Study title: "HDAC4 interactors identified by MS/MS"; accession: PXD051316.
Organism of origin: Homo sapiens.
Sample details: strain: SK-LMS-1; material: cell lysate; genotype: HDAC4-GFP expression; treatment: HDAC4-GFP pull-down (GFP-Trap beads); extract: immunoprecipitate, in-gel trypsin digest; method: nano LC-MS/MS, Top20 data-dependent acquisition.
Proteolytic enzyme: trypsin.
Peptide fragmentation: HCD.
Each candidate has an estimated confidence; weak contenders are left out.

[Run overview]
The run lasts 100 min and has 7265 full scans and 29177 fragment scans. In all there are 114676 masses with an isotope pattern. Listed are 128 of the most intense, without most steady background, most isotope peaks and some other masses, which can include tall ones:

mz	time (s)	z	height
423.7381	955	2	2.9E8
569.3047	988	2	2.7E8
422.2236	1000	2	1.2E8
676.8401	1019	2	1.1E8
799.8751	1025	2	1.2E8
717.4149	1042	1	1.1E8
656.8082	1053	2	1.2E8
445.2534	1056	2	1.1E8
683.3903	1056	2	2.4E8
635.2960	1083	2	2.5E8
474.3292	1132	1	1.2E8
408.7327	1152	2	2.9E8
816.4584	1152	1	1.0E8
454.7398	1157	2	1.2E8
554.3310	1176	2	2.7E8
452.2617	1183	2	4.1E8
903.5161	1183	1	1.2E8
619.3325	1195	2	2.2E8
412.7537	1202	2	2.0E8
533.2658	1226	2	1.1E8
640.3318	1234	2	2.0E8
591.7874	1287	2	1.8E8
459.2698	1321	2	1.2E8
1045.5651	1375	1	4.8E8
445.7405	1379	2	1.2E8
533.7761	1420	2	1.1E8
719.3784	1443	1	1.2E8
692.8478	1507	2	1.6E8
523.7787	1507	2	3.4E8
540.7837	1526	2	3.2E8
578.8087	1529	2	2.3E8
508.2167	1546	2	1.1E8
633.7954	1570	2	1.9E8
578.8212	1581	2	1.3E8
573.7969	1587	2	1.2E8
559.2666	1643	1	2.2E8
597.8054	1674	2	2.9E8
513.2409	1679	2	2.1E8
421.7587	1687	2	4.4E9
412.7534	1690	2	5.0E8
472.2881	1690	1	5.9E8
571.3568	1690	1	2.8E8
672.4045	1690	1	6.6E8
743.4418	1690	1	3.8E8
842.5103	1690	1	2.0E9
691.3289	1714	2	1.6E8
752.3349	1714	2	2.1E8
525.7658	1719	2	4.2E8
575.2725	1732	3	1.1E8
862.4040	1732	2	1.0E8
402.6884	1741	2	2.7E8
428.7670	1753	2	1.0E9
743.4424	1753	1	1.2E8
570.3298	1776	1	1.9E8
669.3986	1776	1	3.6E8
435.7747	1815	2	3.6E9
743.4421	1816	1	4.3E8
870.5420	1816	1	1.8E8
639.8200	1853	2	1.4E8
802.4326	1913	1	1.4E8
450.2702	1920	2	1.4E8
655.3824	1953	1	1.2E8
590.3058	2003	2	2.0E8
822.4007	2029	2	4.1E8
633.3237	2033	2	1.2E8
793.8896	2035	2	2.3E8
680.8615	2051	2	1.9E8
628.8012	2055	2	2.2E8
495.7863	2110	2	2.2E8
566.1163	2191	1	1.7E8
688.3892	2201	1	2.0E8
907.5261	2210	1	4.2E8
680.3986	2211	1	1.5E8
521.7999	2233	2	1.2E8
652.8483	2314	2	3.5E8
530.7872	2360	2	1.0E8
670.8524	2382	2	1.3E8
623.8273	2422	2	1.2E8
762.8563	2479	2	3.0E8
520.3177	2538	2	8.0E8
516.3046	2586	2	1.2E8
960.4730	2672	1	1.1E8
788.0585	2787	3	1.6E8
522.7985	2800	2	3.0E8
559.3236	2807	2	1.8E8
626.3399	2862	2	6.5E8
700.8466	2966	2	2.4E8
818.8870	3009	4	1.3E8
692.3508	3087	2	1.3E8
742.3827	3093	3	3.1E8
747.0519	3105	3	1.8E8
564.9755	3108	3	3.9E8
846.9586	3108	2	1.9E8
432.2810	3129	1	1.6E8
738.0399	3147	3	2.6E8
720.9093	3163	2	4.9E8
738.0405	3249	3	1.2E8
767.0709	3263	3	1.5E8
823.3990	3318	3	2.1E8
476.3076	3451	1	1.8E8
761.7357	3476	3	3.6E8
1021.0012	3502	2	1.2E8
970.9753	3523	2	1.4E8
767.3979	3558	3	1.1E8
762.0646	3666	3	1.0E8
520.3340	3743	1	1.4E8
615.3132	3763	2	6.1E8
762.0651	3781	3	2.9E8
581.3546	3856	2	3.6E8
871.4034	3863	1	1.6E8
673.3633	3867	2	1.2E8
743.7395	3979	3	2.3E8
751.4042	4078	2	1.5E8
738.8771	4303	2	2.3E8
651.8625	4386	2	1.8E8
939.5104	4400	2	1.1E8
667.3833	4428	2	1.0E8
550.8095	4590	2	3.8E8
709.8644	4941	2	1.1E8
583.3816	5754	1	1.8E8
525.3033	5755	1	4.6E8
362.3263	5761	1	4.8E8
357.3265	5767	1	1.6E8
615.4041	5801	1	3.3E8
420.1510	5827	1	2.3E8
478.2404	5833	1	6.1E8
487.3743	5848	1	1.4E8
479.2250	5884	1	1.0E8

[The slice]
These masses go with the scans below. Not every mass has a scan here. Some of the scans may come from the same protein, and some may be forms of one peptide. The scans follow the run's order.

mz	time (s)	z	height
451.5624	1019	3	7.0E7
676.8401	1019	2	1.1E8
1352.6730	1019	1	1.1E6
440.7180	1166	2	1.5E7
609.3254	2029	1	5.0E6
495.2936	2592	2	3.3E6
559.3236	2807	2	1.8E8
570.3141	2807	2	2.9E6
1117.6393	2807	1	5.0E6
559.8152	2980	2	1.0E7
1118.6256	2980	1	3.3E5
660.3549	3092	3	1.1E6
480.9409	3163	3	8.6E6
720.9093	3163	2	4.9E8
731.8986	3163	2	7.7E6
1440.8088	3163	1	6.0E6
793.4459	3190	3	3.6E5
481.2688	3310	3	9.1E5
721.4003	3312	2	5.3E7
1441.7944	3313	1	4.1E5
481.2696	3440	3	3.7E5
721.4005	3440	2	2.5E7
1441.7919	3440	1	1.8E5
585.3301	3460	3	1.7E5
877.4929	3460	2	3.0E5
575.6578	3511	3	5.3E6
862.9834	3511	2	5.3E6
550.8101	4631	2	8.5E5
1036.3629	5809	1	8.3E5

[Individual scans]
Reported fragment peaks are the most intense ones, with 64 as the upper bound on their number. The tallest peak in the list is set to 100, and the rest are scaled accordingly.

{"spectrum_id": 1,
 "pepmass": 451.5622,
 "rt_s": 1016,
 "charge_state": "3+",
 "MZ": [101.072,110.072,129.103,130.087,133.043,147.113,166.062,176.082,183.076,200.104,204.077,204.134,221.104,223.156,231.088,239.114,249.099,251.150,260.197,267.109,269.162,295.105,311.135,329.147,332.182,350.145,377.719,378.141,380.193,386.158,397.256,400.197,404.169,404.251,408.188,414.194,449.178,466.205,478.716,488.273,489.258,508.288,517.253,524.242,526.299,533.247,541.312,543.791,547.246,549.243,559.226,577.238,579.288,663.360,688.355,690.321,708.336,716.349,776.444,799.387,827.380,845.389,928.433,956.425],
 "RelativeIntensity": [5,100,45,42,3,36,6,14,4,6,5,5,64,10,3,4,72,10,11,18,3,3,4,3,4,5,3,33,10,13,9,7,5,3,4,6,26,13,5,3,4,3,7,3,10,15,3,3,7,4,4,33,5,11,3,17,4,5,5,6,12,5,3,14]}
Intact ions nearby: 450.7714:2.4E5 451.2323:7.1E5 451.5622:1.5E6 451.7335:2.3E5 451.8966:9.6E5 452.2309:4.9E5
Candidates: {"(pyro)-QHEAQLHEHIK": "99%"}
Protein: Histone deacetylase 4 (HDAC4, P56524)
Assignments: 101.072 (immonium Q); 110.072 (immonium H); 129.103 (y1-H2O); 130.087 (y1-NH3); 147.113 (y1); 200.104 (AQ internal); 221.104 (a2); 223.156 (LH-CO internal); 231.088 (b2-H2O); 239.114 (HE-CO internal); 249.099 (b2); 251.150 (LH internal); 260.197 (y2); 267.109 (HE internal); 311.135 (EAQ-H2O internal); 329.147 (EAQ internal); 332.182 (y5²⁺); 350.145 (a3); 378.141 (b3); 380.193 (LHE internal); 386.158 (HEH-H2O internal); 397.256 (y3); 404.169 (HEH internal); 414.194 (b7²⁺); 449.178 (b4); 466.205 (HEAQ internal); 478.716 (b8²⁺); 488.273 (y8²⁺); 508.288 (y4-H2O); 517.253 (LHEH internal); 526.299 (y4); 543.791 (y9-H2O²⁺); 547.246 (b9²⁺); 549.243 (a5); 559.226 (b5-H2O); 577.238 (b5); 663.360 (y5); 690.321 (b6); 776.444 (y6); 799.387 (a7); 827.380 (b7); 928.433 (a8); 956.425 (b8)

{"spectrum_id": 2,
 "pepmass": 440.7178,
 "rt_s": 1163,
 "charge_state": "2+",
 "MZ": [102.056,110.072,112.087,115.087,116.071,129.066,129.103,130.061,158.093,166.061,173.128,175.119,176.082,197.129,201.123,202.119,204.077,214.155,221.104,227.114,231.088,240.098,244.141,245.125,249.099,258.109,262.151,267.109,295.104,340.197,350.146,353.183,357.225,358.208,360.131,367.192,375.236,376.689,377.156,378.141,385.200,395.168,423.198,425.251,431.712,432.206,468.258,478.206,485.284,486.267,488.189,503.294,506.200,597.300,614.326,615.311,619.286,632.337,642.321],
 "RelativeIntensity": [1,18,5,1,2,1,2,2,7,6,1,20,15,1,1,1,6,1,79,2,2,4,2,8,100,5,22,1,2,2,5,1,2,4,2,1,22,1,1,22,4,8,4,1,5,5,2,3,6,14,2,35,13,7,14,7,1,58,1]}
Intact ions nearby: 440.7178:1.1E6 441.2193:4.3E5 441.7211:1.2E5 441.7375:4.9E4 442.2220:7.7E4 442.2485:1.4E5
Candidates: {"(pyro)-QHEQLSR": "99%"}
Protein: Histone deacetylase 4 (HDAC4, P56524)
Assignments: 102.056 (immonium E); 110.072 (immonium H); 112.087 (immonium R-NH3); 158.093 (y1-NH3); 173.128 (LS-CO internal); 175.119 (y1); 201.123 (LS internal); 221.104 (a2); 231.088 (b2-H2O); 240.098 (EQ-H2O internal); 244.141 (y2-H2O); 245.125 (y2-NH3); 249.099 (b2); 258.109 (EQ internal); 262.151 (y2); 267.109 (HE internal); 350.146 (a3); 357.225 (y3-H2O); 358.208 (y3-NH3); 360.131 (b3-H2O); 375.236 (y3); 376.689 (y6-NH3²⁺); 377.156 (HEQ-H2O internal); 378.141 (b3); 385.200 (y6²⁺); 395.168 (HEQ internal); 431.712 (parent-H2O²⁺); 432.206 (parent-NH3²⁺); 478.206 (a4); 485.284 (y4-H2O); 486.267 (y4-NH3); 488.189 (b4-H2O); 503.294 (y4); 506.200 (b4); 614.326 (y5-H2O); 615.311 (y5-NH3); 619.286 (b5); 632.337 (y5)

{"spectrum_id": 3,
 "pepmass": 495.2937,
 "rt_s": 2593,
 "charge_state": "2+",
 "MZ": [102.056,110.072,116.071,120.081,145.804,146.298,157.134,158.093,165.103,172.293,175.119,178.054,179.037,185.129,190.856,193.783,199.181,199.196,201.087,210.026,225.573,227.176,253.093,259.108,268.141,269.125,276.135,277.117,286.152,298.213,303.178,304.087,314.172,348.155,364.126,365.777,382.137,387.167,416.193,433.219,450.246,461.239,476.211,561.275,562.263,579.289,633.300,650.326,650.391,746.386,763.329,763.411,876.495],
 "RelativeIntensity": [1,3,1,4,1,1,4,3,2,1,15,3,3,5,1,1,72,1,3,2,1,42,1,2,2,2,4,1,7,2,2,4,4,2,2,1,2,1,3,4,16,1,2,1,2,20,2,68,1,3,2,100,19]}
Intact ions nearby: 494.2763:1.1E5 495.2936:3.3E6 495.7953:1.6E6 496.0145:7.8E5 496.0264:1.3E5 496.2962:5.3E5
Candidates: {"ILIAEFQR": "99%"}
Protein: Histone deacetylase 4 (HDAC4, P56524)
Assignments: 102.056 (immonium E); 120.081 (immonium F); 157.134 (IA-CO internal); 158.093 (y1-NH3); 175.119 (y1); 185.129 (IA internal); 199.181 (a2); 201.087 (AE internal); 227.176 (b2); 259.108 (EF-H2O internal); 276.135 (FQ internal); 277.117 (EF internal); 286.152 (y2-NH3); 298.213 (LIA internal); 303.178 (y2); 314.172 (IAE internal); 348.155 (AEF internal); 433.219 (y3-NH3); 450.246 (y3); 461.239 (IAEF internal); 476.211 (AEFQ internal); 561.275 (y4-H2O); 562.263 (y4-NH3); 579.289 (y4); 633.300 (y5-NH3); 650.326 (y5); 746.386 (y6-NH3); 763.411 (y6); 876.495 (y7)

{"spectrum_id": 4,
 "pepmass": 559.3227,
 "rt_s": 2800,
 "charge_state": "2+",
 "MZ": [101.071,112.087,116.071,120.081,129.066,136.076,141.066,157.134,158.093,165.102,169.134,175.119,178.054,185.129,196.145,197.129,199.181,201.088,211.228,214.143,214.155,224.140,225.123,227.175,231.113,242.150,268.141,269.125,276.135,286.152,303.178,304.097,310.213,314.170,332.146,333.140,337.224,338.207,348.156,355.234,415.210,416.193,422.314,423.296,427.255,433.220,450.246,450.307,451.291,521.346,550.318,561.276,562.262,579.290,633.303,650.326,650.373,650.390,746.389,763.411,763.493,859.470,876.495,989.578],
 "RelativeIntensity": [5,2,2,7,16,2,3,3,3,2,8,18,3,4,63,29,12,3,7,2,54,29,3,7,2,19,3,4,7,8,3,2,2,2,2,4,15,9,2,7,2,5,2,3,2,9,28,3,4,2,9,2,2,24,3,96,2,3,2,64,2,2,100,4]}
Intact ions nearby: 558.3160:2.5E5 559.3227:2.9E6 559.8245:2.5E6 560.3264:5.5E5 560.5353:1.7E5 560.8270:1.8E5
Relative to scan 3, the neutral mass is about 128.06 Da heavier. The peaks in common include that scan's y1, y2, y3, y4, y5, y6 and y7. Moved by the same mass: that scan's b2 to 355.234 (b3 here).
Candidates: {"QILIAEFQR": "99%"}
Protein: Histone deacetylase 4 (HDAC4, P56524)
Assignments: 101.071 (a1); 112.087 (immonium R-NH3); 120.081 (immonium F); 157.134 (IA-CO internal); 158.093 (y1-NH3); 175.119 (y1); 185.129 (IA internal); 199.181 (IL-CO internal); 201.088 (AE internal); 214.155 (a2); 224.140 (b2-H2O); 225.123 (b2-NH3); 227.175 (IL internal); 242.150 (b2); 276.135 (FQ internal); 286.152 (y2-NH3); 303.178 (y2); 314.170 (IAE internal); 337.224 (b3-H2O); 338.207 (b3-NH3); 348.156 (AEF internal); 355.234 (b3); 427.255 (LIAE internal); 433.220 (y3-NH3); 450.246 (y3); 450.307 (b4-H2O); 451.291 (b4-NH3); 521.346 (b5-H2O); 550.318 (parent-H2O²⁺); 561.276 (y4-H2O); 562.262 (y4-NH3); 579.290 (y4); 633.303 (y5-NH3); 650.326 (y5); 650.390 (b6-H2O); 746.389 (y6-NH3); 763.411 (y6); 859.470 (y7-NH3); 876.495 (y7); 989.578 (y8)

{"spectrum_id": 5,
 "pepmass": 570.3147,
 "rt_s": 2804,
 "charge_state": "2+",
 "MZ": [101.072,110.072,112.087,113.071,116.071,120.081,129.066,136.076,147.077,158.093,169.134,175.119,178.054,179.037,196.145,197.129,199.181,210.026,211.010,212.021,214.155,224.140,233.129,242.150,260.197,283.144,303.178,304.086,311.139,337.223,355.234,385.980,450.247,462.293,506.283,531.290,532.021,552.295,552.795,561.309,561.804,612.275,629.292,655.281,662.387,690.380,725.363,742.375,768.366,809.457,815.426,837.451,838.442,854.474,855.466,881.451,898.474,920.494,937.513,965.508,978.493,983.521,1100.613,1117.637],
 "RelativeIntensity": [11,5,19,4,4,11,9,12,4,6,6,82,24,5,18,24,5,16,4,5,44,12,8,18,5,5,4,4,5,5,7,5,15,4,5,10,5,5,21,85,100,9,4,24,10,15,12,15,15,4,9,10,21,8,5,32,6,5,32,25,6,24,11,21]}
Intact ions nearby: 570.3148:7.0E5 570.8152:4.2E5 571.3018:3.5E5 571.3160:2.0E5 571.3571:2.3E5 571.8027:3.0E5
Compared with scan 4, this peptide measures about 21.98 Da heavier. Recurring here: scan 4's b2, b3, y1, y2 and y3. Moved by the same mass: that scan's y7 to 898.474.
Candidates: {"QILIAEFQR, carrying a sodium ion in place of a proton (+21.982 Da) at an undetermined site": "90%"}
Protein: Histone deacetylase 4 (HDAC4, P56524)
Assignments: 101.072 (a1); 112.087 (immonium R-NH3); 120.081 (immonium F); 158.093 (y1-NH3); 175.119 (y1); 214.155 (a2); 224.140 (b2-H2O); 242.150 (b2); 303.178 (y2); 337.223 (b3-H2O); 355.234 (b3); 450.247 (y3); 506.283 (y8²⁺); 561.309 (parent-H2O²⁺); 561.804 (parent-NH3²⁺); 655.281 (y5-NH3); 662.387 (a6); 690.380 (b6); 768.366 (y6-NH3); 809.457 (a7); 837.451 (b7); 881.451 (y7-NH3); 898.474 (y7); 937.513 (a8); 965.508 (b8)

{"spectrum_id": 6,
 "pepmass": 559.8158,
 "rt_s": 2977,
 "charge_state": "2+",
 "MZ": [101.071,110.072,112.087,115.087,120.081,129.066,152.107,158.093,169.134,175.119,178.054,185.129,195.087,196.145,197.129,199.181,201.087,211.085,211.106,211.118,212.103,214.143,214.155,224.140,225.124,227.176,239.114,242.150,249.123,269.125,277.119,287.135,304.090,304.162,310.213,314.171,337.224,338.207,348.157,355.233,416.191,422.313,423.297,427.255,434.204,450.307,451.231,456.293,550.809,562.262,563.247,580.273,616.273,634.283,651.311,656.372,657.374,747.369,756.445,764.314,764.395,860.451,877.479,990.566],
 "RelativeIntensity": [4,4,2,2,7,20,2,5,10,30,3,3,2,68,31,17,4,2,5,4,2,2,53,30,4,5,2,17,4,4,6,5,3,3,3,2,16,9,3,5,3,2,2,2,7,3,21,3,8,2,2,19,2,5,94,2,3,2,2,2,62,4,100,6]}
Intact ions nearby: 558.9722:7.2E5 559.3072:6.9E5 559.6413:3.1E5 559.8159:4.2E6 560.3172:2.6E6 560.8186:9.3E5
Relative to scan 4, this peptide measures about 0.99 Da heavier. Recurring here: scan 4's b2, b3 and y1. Moved by the same mass: that scan's y2 to 304.162, y3 to 451.231, y4 to 580.273, y5 to 651.311, y6 to 764.395.
Candidates: {"QILIAEFQ(deam)R": "99%"}
Protein: Histone deacetylase 4 (HDAC4, P56524)
Assignments: 101.071 (a1); 112.087 (immonium R-NH3); 120.081 (immonium F); 158.093 (y1-NH3); 175.119 (y1); 185.129 (IA internal); 199.181 (IL-CO internal); 201.087 (AE internal); 214.155 (a2); 224.140 (b2-H2O); 225.124 (b2-NH3); 227.176 (IL internal); 242.150 (b2); 249.123 (EF-CO internal); 277.119 (EF internal); 287.135 (y2-NH3); 304.162 (y2); 314.171 (IAE internal); 337.224 (b3-H2O); 338.207 (b3-NH3); 348.157 (AEF internal); 355.233 (b3); 427.255 (LIAE internal); 434.204 (y3-NH3); 450.307 (b4-H2O); 451.231 (y3); 550.809 (parent-H2O²⁺); 562.262 (y4-H2O); 563.247 (y4-NH3); 580.273 (y4); 634.283 (y5-NH3); 651.311 (y5); 747.369 (y6-NH3); 764.395 (y6); 860.451 (y7-NH3); 877.479 (y7); 990.566 (y8)

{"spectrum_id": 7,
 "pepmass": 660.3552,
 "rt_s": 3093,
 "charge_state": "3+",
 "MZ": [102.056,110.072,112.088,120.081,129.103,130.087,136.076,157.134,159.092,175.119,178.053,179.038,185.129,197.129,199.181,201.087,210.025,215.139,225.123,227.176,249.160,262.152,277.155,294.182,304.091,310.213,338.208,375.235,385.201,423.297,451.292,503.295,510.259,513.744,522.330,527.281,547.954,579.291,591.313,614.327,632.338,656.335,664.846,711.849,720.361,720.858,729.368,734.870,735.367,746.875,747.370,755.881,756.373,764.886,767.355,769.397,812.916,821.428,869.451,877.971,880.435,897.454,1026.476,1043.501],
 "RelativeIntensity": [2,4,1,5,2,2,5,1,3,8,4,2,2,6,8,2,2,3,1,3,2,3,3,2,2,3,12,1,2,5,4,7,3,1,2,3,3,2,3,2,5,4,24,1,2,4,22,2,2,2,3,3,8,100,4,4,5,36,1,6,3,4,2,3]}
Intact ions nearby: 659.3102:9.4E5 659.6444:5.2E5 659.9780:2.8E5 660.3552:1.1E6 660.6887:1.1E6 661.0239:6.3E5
Compared with scan 2, this peptide measures about 1098.62 Da heavier. The peaks in common include that scan's y1, y2, y3, y4, y5 and y6²⁺.
Candidates: {"(pyro)-QILIAEFQRQHEQLSR": "99%"}
Protein: Histone deacetylase 4 (HDAC4, P56524)
Assignments: 102.056 (immonium E); 110.072 (immonium H); 112.088 (immonium R-NH3); 120.081 (immonium F); 157.134 (IA-CO internal); 175.119 (y1); 185.129 (IA internal); 197.129 (a2); 199.181 (IL-CO internal); 201.087 (AE internal); 225.123 (b2); 227.176 (IL internal); 262.152 (y2); 310.213 (a3); 338.208 (b3); 375.235 (y3); 385.201 (y6²⁺); 423.297 (a4); 451.292 (b4); 503.295 (y4); 522.330 (b5); 527.281 (y8²⁺); 547.954 (y13³⁺); 591.313 (y9²⁺); 614.327 (y5-H2O); 632.338 (y5); 656.335 (y10-NH3²⁺); 664.846 (y10²⁺); 720.361 (y11-H2O²⁺); 720.858 (y11-NH3²⁺); 729.368 (y11²⁺); 755.881 (y12-H2O²⁺); 756.373 (y12-NH3²⁺); 764.886 (y12²⁺); 769.397 (y6); 812.916 (y13-NH3²⁺); 821.428 (y13²⁺); 869.451 (y14-NH3²⁺); 877.971 (y14²⁺); 880.435 (y7-NH3); 897.454 (y7)

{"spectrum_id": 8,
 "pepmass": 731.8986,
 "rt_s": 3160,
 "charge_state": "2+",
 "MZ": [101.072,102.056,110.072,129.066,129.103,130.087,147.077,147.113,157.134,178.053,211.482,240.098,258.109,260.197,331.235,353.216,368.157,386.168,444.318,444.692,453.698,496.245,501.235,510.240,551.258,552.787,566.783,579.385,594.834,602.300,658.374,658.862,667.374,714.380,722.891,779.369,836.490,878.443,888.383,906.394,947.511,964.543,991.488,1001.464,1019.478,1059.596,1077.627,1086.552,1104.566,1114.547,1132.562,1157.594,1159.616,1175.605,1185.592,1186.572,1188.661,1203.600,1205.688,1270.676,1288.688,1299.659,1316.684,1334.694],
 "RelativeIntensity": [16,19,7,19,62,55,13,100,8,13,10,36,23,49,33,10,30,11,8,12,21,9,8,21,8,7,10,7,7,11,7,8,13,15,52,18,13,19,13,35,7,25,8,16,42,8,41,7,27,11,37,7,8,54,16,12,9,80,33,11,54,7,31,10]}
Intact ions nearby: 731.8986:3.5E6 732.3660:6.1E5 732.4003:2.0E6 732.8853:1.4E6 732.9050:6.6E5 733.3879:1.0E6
Candidates: {"EQQLQQELLALK and a sodium ion in place of a proton (+21.982 Da), position not fixed by the fragments": "90%"}
Protein: Histone deacetylase 4 (HDAC4, P56524) (or a close relative)
Assignments: 101.072 (immonium Q); 102.056 (a1); 129.103 (y1-H2O); 130.087 (y1-NH3); 147.113 (y1); 240.098 (b2-H2O); 258.109 (b2); 260.197 (y2); 331.235 (y3); 368.157 (b3-H2O); 386.168 (b3); 444.318 (y4); 594.834 (y10-NH3²⁺); 658.374 (y11-H2O²⁺); 658.862 (y11-NH3²⁺); 667.374 (y11²⁺); 722.891 (parent-H2O²⁺); 836.490 (y7); 888.383 (b7-H2O); 906.394 (b7); 947.511 (y8-NH3); 964.543 (y8); 991.488 (a8); 1001.464 (b8-H2O); 1019.478 (b8); 1077.627 (y9); 1104.566 (a9); 1114.547 (b9-H2O); 1132.562 (b9); 1175.605 (a10); 1185.592 (b10-H2O); 1186.572 (b10-NH3); 1188.661 (y10-NH3); 1203.600 (b10); 1205.688 (y10); 1288.688 (a11); 1299.659 (b11-NH3); 1316.684 (b11)

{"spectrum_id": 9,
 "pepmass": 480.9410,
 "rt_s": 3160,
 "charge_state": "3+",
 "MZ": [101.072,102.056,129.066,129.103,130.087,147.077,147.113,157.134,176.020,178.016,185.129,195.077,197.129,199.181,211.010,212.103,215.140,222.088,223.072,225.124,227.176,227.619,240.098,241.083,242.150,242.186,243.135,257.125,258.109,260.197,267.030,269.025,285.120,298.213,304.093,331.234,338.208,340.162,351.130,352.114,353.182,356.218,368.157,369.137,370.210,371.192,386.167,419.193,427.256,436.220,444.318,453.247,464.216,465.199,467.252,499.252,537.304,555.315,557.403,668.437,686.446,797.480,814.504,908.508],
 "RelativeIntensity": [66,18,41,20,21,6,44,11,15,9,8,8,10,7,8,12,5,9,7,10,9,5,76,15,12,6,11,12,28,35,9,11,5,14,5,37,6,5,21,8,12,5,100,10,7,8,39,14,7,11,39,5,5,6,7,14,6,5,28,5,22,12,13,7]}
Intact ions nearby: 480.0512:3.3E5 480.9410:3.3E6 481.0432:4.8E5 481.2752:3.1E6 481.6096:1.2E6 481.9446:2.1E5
Compared with scan 8, this peptide measures about 21.98 Da lighter. The peaks in common include scan 8's b2, b3, y1, y2, y3 and y4. Shifted by that mass: scan 8's y7 to 814.504.
Candidates: {"EQQLQQELLALK": "99%"}
Protein: Histone deacetylase 4 (HDAC4, P56524) (or a close relative)
Assignments: 101.072 (immonium Q); 102.056 (a1); 129.103 (y1-H2O); 130.087 (y1-NH3); 147.113 (y1); 157.134 (LA-CO internal); 185.129 (LA internal); 199.181 (LL-CO internal); 215.140 (EL-CO internal); 225.124 (EL-H2O internal); 227.176 (LL internal); 240.098 (b2-H2O); 241.083 (b2-NH3); 242.150 (QL internal); 242.186 (y2-H2O); 243.135 (EL internal); 257.125 (QQ internal); 258.109 (b2); 260.197 (y2); 298.213 (LLA internal); 331.234 (y3); 338.208 (ELL-H2O internal); 353.182 (QEL-H2O internal); 356.218 (ELL internal); 368.157 (b3-H2O); 369.137 (b3-NH3); 370.210 (QQL internal); 371.192 (QEL internal); 386.167 (b3); 427.256 (ELLA internal); 444.318 (y4); 499.252 (b4); 557.403 (y5); 668.437 (y6-H2O); 686.446 (y6); 797.480 (y7-NH3); 814.504 (y7)

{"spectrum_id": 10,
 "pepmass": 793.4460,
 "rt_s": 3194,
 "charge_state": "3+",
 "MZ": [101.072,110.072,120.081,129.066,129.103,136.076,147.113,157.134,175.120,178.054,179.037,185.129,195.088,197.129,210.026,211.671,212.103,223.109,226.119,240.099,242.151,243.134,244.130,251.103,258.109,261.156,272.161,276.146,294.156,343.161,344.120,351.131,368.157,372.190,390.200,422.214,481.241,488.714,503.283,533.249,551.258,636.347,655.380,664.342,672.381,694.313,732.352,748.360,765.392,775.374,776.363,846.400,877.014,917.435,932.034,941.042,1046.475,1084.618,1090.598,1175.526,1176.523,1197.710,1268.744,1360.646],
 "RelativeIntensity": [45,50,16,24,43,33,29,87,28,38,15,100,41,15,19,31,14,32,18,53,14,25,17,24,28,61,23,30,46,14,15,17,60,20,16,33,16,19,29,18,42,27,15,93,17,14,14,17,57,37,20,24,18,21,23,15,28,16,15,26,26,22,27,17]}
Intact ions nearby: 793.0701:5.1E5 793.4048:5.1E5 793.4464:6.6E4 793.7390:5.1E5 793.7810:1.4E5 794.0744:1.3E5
Candidates: {"EQQLQQELLALK(fo)QKQQIQR": "20%", "EQQLQQELLALKQK(fo)QQIQR": "15%"}
Protein: Histone deacetylase 4 (HDAC4, P56524), if the peptide is right
Assignments (top candidate): 101.072 (immonium Q); 175.120 (y1); 240.099 (b2-H2O); 258.109 (b2); 368.157 (b3-H2O); 481.241 (b4-H2O); 672.381 (y5); 932.034 (y15-NH3²⁺); 1084.618 (y8); 1197.710 (y9); 1268.744 (y10)

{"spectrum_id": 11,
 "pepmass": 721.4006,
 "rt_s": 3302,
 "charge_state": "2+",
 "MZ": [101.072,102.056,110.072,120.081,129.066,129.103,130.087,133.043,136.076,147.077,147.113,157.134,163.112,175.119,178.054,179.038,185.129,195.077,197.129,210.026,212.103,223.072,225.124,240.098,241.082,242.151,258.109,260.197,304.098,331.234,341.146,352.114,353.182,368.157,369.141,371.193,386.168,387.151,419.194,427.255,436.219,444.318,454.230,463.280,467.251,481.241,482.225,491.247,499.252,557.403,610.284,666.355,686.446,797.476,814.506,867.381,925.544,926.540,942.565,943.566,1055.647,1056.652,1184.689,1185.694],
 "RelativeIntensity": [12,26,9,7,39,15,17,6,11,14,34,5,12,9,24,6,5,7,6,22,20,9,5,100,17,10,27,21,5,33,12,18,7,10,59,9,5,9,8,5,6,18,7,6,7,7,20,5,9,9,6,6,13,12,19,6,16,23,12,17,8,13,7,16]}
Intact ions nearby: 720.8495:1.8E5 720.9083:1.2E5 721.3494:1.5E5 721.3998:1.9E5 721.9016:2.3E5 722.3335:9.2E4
Relative to scan 9, the neutral mass is about 0.99 Da heavier. Shared peaks include scan 9's b2, y1, y2, y3, y4, y5, y6 and y7. Moved by the same mass: scan 9's b3 to 387.151.
Candidates: {"EQQ(deam)LQQELLALK": "95%"}
Protein: Histone deacetylase 4 (HDAC4, P56524) (or a close relative)
Assignments: 101.072 (immonium Q); 102.056 (a1); 129.103 (y1-H2O); 130.087 (y1-NH3); 147.113 (y1); 157.134 (LA-CO internal); 185.129 (LA internal); 240.098 (b2-H2O); 241.082 (b2-NH3); 242.151 (LQ internal); 258.109 (b2); 260.197 (y2); 331.234 (y3); 368.157 (QQE-H2O internal); 369.141 (b3-H2O); 371.193 (QQ(deam)L internal); 386.168 (QQE internal); 387.151 (b3); 427.255 (ELLA internal); 444.318 (y4); 482.225 (b4-H2O); 499.252 (QQ(deam)LQ internal); 557.403 (y5); 610.284 (b5-H2O); 686.446 (y6); 797.476 (y7-NH3); 814.506 (y7); 867.381 (b7-H2O); 925.544 (y8-NH3); 942.565 (y8); 1055.647 (y9); 1184.689 (y10)

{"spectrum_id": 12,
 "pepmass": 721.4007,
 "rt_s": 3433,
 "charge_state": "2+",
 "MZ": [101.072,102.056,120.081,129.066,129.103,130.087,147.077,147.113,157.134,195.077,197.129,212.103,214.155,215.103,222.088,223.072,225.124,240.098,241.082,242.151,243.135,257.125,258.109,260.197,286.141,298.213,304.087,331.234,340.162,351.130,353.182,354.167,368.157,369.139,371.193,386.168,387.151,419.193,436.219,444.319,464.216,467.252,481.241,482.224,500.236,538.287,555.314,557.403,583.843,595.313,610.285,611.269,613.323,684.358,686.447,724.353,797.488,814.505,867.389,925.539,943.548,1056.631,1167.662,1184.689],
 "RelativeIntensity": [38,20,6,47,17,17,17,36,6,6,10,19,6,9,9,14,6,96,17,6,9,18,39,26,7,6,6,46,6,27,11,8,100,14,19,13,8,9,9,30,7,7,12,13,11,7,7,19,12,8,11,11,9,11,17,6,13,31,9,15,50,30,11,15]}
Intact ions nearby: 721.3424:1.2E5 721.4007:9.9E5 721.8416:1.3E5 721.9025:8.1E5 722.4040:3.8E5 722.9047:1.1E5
The same precursor as scan 11, but 2 min later. A modification may sit on another residue here, which would move the fragments between the two sites. The peaks in common include scan 11's y1, y2, y3, y4, y5, y6, y7 and y10.
Candidates: {"EQQLQ(deam)QELLALK": "99%"}
Protein: Histone deacetylase 4 (HDAC4, P56524) (or a close relative)
Assignments: 101.072 (immonium Q); 102.056 (a1); 129.103 (y1-H2O); 130.087 (y1-NH3); 147.113 (y1); 214.155 (QL-CO internal); 240.098 (b2-H2O); 241.082 (b2-NH3); 242.151 (QL internal); 243.135 (LQ(deam) internal); 257.125 (QQ internal); 258.109 (b2); 260.197 (y2); 298.213 (LLA internal); 331.234 (y3); 368.157 (b3-H2O); 369.139 (b3-NH3); 371.193 (QLQ(deam) internal); 386.168 (b3); 387.151 (Q(deam)QE internal); 444.319 (y4); 481.241 (b4-H2O); 482.224 (b4-NH3); 500.236 (LQ(deam)QE internal); 557.403 (y5); 583.843 (y10-H2O²⁺); 610.285 (b5-H2O); 611.269 (b5-NH3); 686.447 (y6); 814.505 (y7); 867.389 (b7-H2O); 925.539 (y8-H2O); 943.548 (y8); 1056.631 (y9); 1167.662 (y10-NH3); 1184.689 (y10)

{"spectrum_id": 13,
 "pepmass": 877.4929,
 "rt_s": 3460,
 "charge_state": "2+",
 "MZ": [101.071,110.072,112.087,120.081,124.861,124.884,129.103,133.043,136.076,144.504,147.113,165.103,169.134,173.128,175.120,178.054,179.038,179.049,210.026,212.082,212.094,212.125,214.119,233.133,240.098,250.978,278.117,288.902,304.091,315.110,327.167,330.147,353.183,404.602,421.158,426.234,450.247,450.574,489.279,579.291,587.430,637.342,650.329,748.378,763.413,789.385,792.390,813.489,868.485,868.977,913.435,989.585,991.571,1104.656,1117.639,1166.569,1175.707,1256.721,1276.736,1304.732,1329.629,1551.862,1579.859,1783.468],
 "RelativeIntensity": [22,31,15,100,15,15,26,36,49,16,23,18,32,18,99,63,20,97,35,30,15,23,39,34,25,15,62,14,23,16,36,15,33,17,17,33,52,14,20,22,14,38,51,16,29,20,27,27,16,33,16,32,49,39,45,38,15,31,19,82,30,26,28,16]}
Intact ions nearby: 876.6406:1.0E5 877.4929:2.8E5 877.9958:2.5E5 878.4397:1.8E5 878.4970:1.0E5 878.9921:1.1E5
Compared with scan 4, this peptide measures about 636.34 Da heavier. Recurring here: that scan's y1, y3, y4, y5, y6 and y8. Shifted by that mass: scan 4's b3 to 991.571 (b8 here).
Candidates: {"(pyro)-QQIQRQILIAEFQR": "99%"}
Protein: Histone deacetylase 4 (HDAC4, P56524)
Assignments: 101.071 (immonium Q); 112.087 (immonium R-NH3); 120.081 (immonium F); 175.120 (y1); 240.098 (b2); 353.183 (b3); 450.247 (y3); 579.291 (y4); 637.342 (b5); 650.329 (y5); 748.378 (b6-NH3); 763.413 (y6); 868.485 (parent-H2O²⁺); 868.977 (parent-NH3²⁺); 989.585 (y8); 991.571 (b8); 1104.656 (b9); 1117.639 (y9); 1175.707 (b10); 1256.721 (y10-NH3); 1276.736 (a11); 1304.732 (b11); 1551.862 (a13); 1579.859 (b13)

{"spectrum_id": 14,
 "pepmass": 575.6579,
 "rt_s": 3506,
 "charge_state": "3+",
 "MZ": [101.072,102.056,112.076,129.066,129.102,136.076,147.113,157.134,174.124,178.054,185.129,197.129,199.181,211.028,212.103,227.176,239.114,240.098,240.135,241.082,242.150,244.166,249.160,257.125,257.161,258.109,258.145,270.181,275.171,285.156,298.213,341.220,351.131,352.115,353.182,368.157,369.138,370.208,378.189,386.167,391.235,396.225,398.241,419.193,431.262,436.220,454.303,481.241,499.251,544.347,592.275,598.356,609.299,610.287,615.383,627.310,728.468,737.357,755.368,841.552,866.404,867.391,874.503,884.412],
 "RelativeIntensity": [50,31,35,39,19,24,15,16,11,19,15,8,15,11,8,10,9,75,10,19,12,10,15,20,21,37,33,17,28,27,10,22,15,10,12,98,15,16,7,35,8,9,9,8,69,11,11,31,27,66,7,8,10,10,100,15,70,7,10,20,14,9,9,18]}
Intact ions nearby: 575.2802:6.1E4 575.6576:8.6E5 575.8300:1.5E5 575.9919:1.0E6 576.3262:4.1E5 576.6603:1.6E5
Against scan 9, this peptide measures about 284.15 Da heavier. Shared peaks include scan 9's b2, b3, b4 and y1. Moved by the same mass: that scan's y2 to 544.347 (y4 here), y3 to 615.383 (y5 here), y4 to 728.468 (y6 here), y5 to 841.552 (y7 here).
Candidates: {"EQQLQQELLALK(fo)QK": "90%"}
Protein: Histone deacetylase 4 (HDAC4, P56524)
Assignments: 101.072 (immonium Q); 102.056 (a1); 129.102 (y1-H2O); 147.113 (y1); 157.134 (LA-CO internal); 185.129 (LA internal); 199.181 (LL-CO internal); 227.176 (LL internal); 240.098 (b2-H2O); 241.082 (b2-NH3); 242.150 (QL internal); 257.125 (QQ internal); 257.161 (y2-H2O); 258.109 (b2); 258.145 (y2-NH3); 270.181 (LK(fo) internal); 275.171 (y2); 285.156 (K(fo)Q internal); 298.213 (LLA internal); 341.220 (ALK(fo) internal); 368.157 (b3-H2O); 369.138 (b3-NH3); 370.208 (QQL internal); 386.167 (b3); 398.241 (LK(fo)Q internal); 431.262 (y3); 454.303 (LALK(fo) internal); 481.241 (b4-H2O); 499.251 (b4); 544.347 (y4); 598.356 (y5-NH3); 609.299 (b5-H2O); 610.287 (b5-NH3); 615.383 (y5); 627.310 (b5); 728.468 (y6); 737.357 (b6-H2O); 755.368 (b6); 841.552 (y7); 866.404 (b7-H2O); 867.391 (b7-NH3); 884.412 (b7)

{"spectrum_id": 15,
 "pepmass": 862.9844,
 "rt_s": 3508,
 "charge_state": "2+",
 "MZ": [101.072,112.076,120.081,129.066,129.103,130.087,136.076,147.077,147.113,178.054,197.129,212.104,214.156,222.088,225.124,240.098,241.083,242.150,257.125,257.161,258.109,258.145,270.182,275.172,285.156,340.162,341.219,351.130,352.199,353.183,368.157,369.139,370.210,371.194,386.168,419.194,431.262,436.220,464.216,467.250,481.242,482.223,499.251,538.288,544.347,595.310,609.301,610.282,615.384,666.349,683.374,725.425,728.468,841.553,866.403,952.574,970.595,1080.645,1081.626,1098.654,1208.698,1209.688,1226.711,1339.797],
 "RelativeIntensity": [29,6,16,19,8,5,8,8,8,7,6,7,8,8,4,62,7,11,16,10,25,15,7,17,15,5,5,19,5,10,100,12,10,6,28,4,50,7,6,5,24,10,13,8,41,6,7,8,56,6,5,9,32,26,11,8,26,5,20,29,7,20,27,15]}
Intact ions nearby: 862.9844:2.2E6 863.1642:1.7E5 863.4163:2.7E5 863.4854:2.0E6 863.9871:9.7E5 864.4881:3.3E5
The same neutral mass as scan 14, at another charge and at about the same time. The peaks in common include scan 14's b4, y1, y2, y3, y4, y5, y6 and y7.
Candidates: {"EQQLQQELLALK(fo)QK": "90%"}
Protein: Histone deacetylase 4 (HDAC4, P56524)
Assignments: 101.072 (immonium Q); 129.103 (y1-H2O); 130.087 (y1-NH3); 147.113 (y1); 214.156 (QL-CO internal); 240.098 (b2-H2O); 241.083 (b2-NH3); 242.150 (QL internal); 257.125 (QQ internal); 257.161 (y2-H2O); 258.109 (b2); 258.145 (y2-NH3); 270.182 (LK(fo) internal); 275.172 (y2); 285.156 (K(fo)Q internal); 341.219 (ALK(fo) internal); 353.183 (QEL-H2O internal); 368.157 (b3-H2O); 369.139 (b3-NH3); 370.210 (QQL internal); 371.194 (QEL internal); 386.168 (b3); 431.262 (y3); 481.242 (b4-H2O); 482.223 (b4-NH3); 499.251 (b4); 544.347 (y4); 609.301 (b5-H2O); 610.282 (b5-NH3); 615.384 (y5); 725.425 (y12-H2O²⁺); 728.468 (y6); 841.553 (y7); 866.403 (b7-H2O); 970.595 (y8); 1080.645 (y9-H2O); 1081.626 (y9-NH3); 1098.654 (y9); 1208.698 (y10-H2O); 1209.688 (y10-NH3); 1226.711 (y10); 1339.797 (y11)

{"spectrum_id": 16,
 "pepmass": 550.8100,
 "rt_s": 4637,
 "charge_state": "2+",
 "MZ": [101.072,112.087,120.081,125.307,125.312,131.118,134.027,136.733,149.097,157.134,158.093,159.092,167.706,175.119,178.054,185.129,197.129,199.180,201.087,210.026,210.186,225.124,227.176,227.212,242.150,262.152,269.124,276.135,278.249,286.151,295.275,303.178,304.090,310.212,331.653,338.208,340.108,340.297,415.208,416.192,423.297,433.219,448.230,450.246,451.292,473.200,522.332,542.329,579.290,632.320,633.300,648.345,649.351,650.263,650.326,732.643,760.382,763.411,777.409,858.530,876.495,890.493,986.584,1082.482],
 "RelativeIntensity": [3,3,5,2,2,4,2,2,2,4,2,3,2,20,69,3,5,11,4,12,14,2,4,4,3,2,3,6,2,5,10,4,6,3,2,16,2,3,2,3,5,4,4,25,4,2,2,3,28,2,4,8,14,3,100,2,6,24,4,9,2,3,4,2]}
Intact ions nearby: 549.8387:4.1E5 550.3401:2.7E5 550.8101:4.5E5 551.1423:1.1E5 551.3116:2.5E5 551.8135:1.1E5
Compared with scan 4, the neutral mass is about 17.03 Da lighter. The peaks in common include scan 4's y1, y2, y3, y4, y5, y6 and y7. Shifted by that mass: scan 4's b2 to 225.124, b3 to 338.208.
Candidates: {"(pyro)-QILIAEFQR": "99%"}
Protein: Histone deacetylase 4 (HDAC4, P56524)
Assignments: 101.072 (immonium Q); 112.087 (immonium R-NH3); 120.081 (immonium F); 157.134 (IA-CO internal); 158.093 (y1-NH3); 175.119 (y1); 185.129 (IA internal); 197.129 (a2); 199.180 (IL-CO internal); 201.087 (AE internal); 225.124 (b2); 227.176 (IL internal); 276.135 (FQ internal); 286.151 (y2-NH3); 303.178 (y2); 310.212 (a3); 338.208 (b3); 423.297 (a4); 433.219 (y3-NH3); 450.246 (y3); 451.292 (b4); 522.332 (b5); 579.290 (y4); 632.320 (y5-H2O); 633.300 (y5-NH3); 650.326 (y5); 763.411 (y6); 876.495 (y7)

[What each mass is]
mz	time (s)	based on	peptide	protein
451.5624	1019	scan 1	(pyro)-QHEAQLHEHIK	HDAC4
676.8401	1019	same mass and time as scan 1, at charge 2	(pyro)-QHEAQLHEHIK	HDAC4
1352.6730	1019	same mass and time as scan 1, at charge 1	(pyro)-QHEAQLHEHIK	HDAC4
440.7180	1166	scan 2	(pyro)-QHEQLSR	HDAC4
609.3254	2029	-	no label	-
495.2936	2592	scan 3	ILIAEFQR	HDAC4
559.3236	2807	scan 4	QILIAEFQR	HDAC4
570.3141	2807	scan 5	QILIAEFQR with a sodium ion in place of a proton (+21.982 Da); the site is not settled	HDAC4
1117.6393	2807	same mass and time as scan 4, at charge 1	QILIAEFQR	HDAC4
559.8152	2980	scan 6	QILIAEFQ(deam)R	HDAC4
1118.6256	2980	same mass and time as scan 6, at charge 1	QILIAEFQ(deam)R	HDAC4
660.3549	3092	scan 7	(pyro)-QILIAEFQRQHEQLSR	HDAC4
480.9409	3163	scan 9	EQQLQQELLALK	HDAC4 (or a close relative)
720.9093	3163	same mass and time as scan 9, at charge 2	EQQLQQELLALK	HDAC4 (or a close relative)
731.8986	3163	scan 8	EQQLQQELLALK plus a sodium ion in place of a proton (+21.982 Da), site not determined	HDAC4 (or a close relative)
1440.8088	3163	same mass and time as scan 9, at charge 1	EQQLQQELLALK	HDAC4 (or a close relative)
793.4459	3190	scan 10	EQQLQQELLALK(fo)QKQQIQR (only a guess)	HDAC4, if the peptide is right
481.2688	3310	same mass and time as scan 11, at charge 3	EQQ(deam)LQQELLALK	HDAC4 (or a close relative)
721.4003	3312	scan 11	EQQ(deam)LQQELLALK	HDAC4 (or a close relative)
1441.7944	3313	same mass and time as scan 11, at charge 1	EQQ(deam)LQQELLALK	HDAC4 (or a close relative)
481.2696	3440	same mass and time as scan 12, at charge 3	EQQLQ(deam)QELLALK	HDAC4 (or a close relative)
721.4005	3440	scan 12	EQQLQ(deam)QELLALK	HDAC4 (or a close relative)
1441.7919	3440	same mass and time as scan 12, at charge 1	EQQLQ(deam)QELLALK	HDAC4 (or a close relative)
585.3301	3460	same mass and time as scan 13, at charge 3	(pyro)-QQIQRQILIAEFQR	HDAC4
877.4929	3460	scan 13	(pyro)-QQIQRQILIAEFQR	HDAC4
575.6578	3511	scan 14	EQQLQQELLALK(fo)QK	HDAC4
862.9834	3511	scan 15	EQQLQQELLALK(fo)QK	HDAC4
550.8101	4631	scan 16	(pyro)-QILIAEFQR	HDAC4
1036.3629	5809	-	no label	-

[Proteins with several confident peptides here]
- Scans 1, 2, 3, 4, 5, 6, 7, 8, 9, 11, 12, 13, 14, 15 and 16: 8 peptides of Histone deacetylase 4 (HDAC4, P56524). These scans cover residues 68-113 of its 1084 residues. 1 of the peptides could also come from a close relative. Scan 10 may belong here too.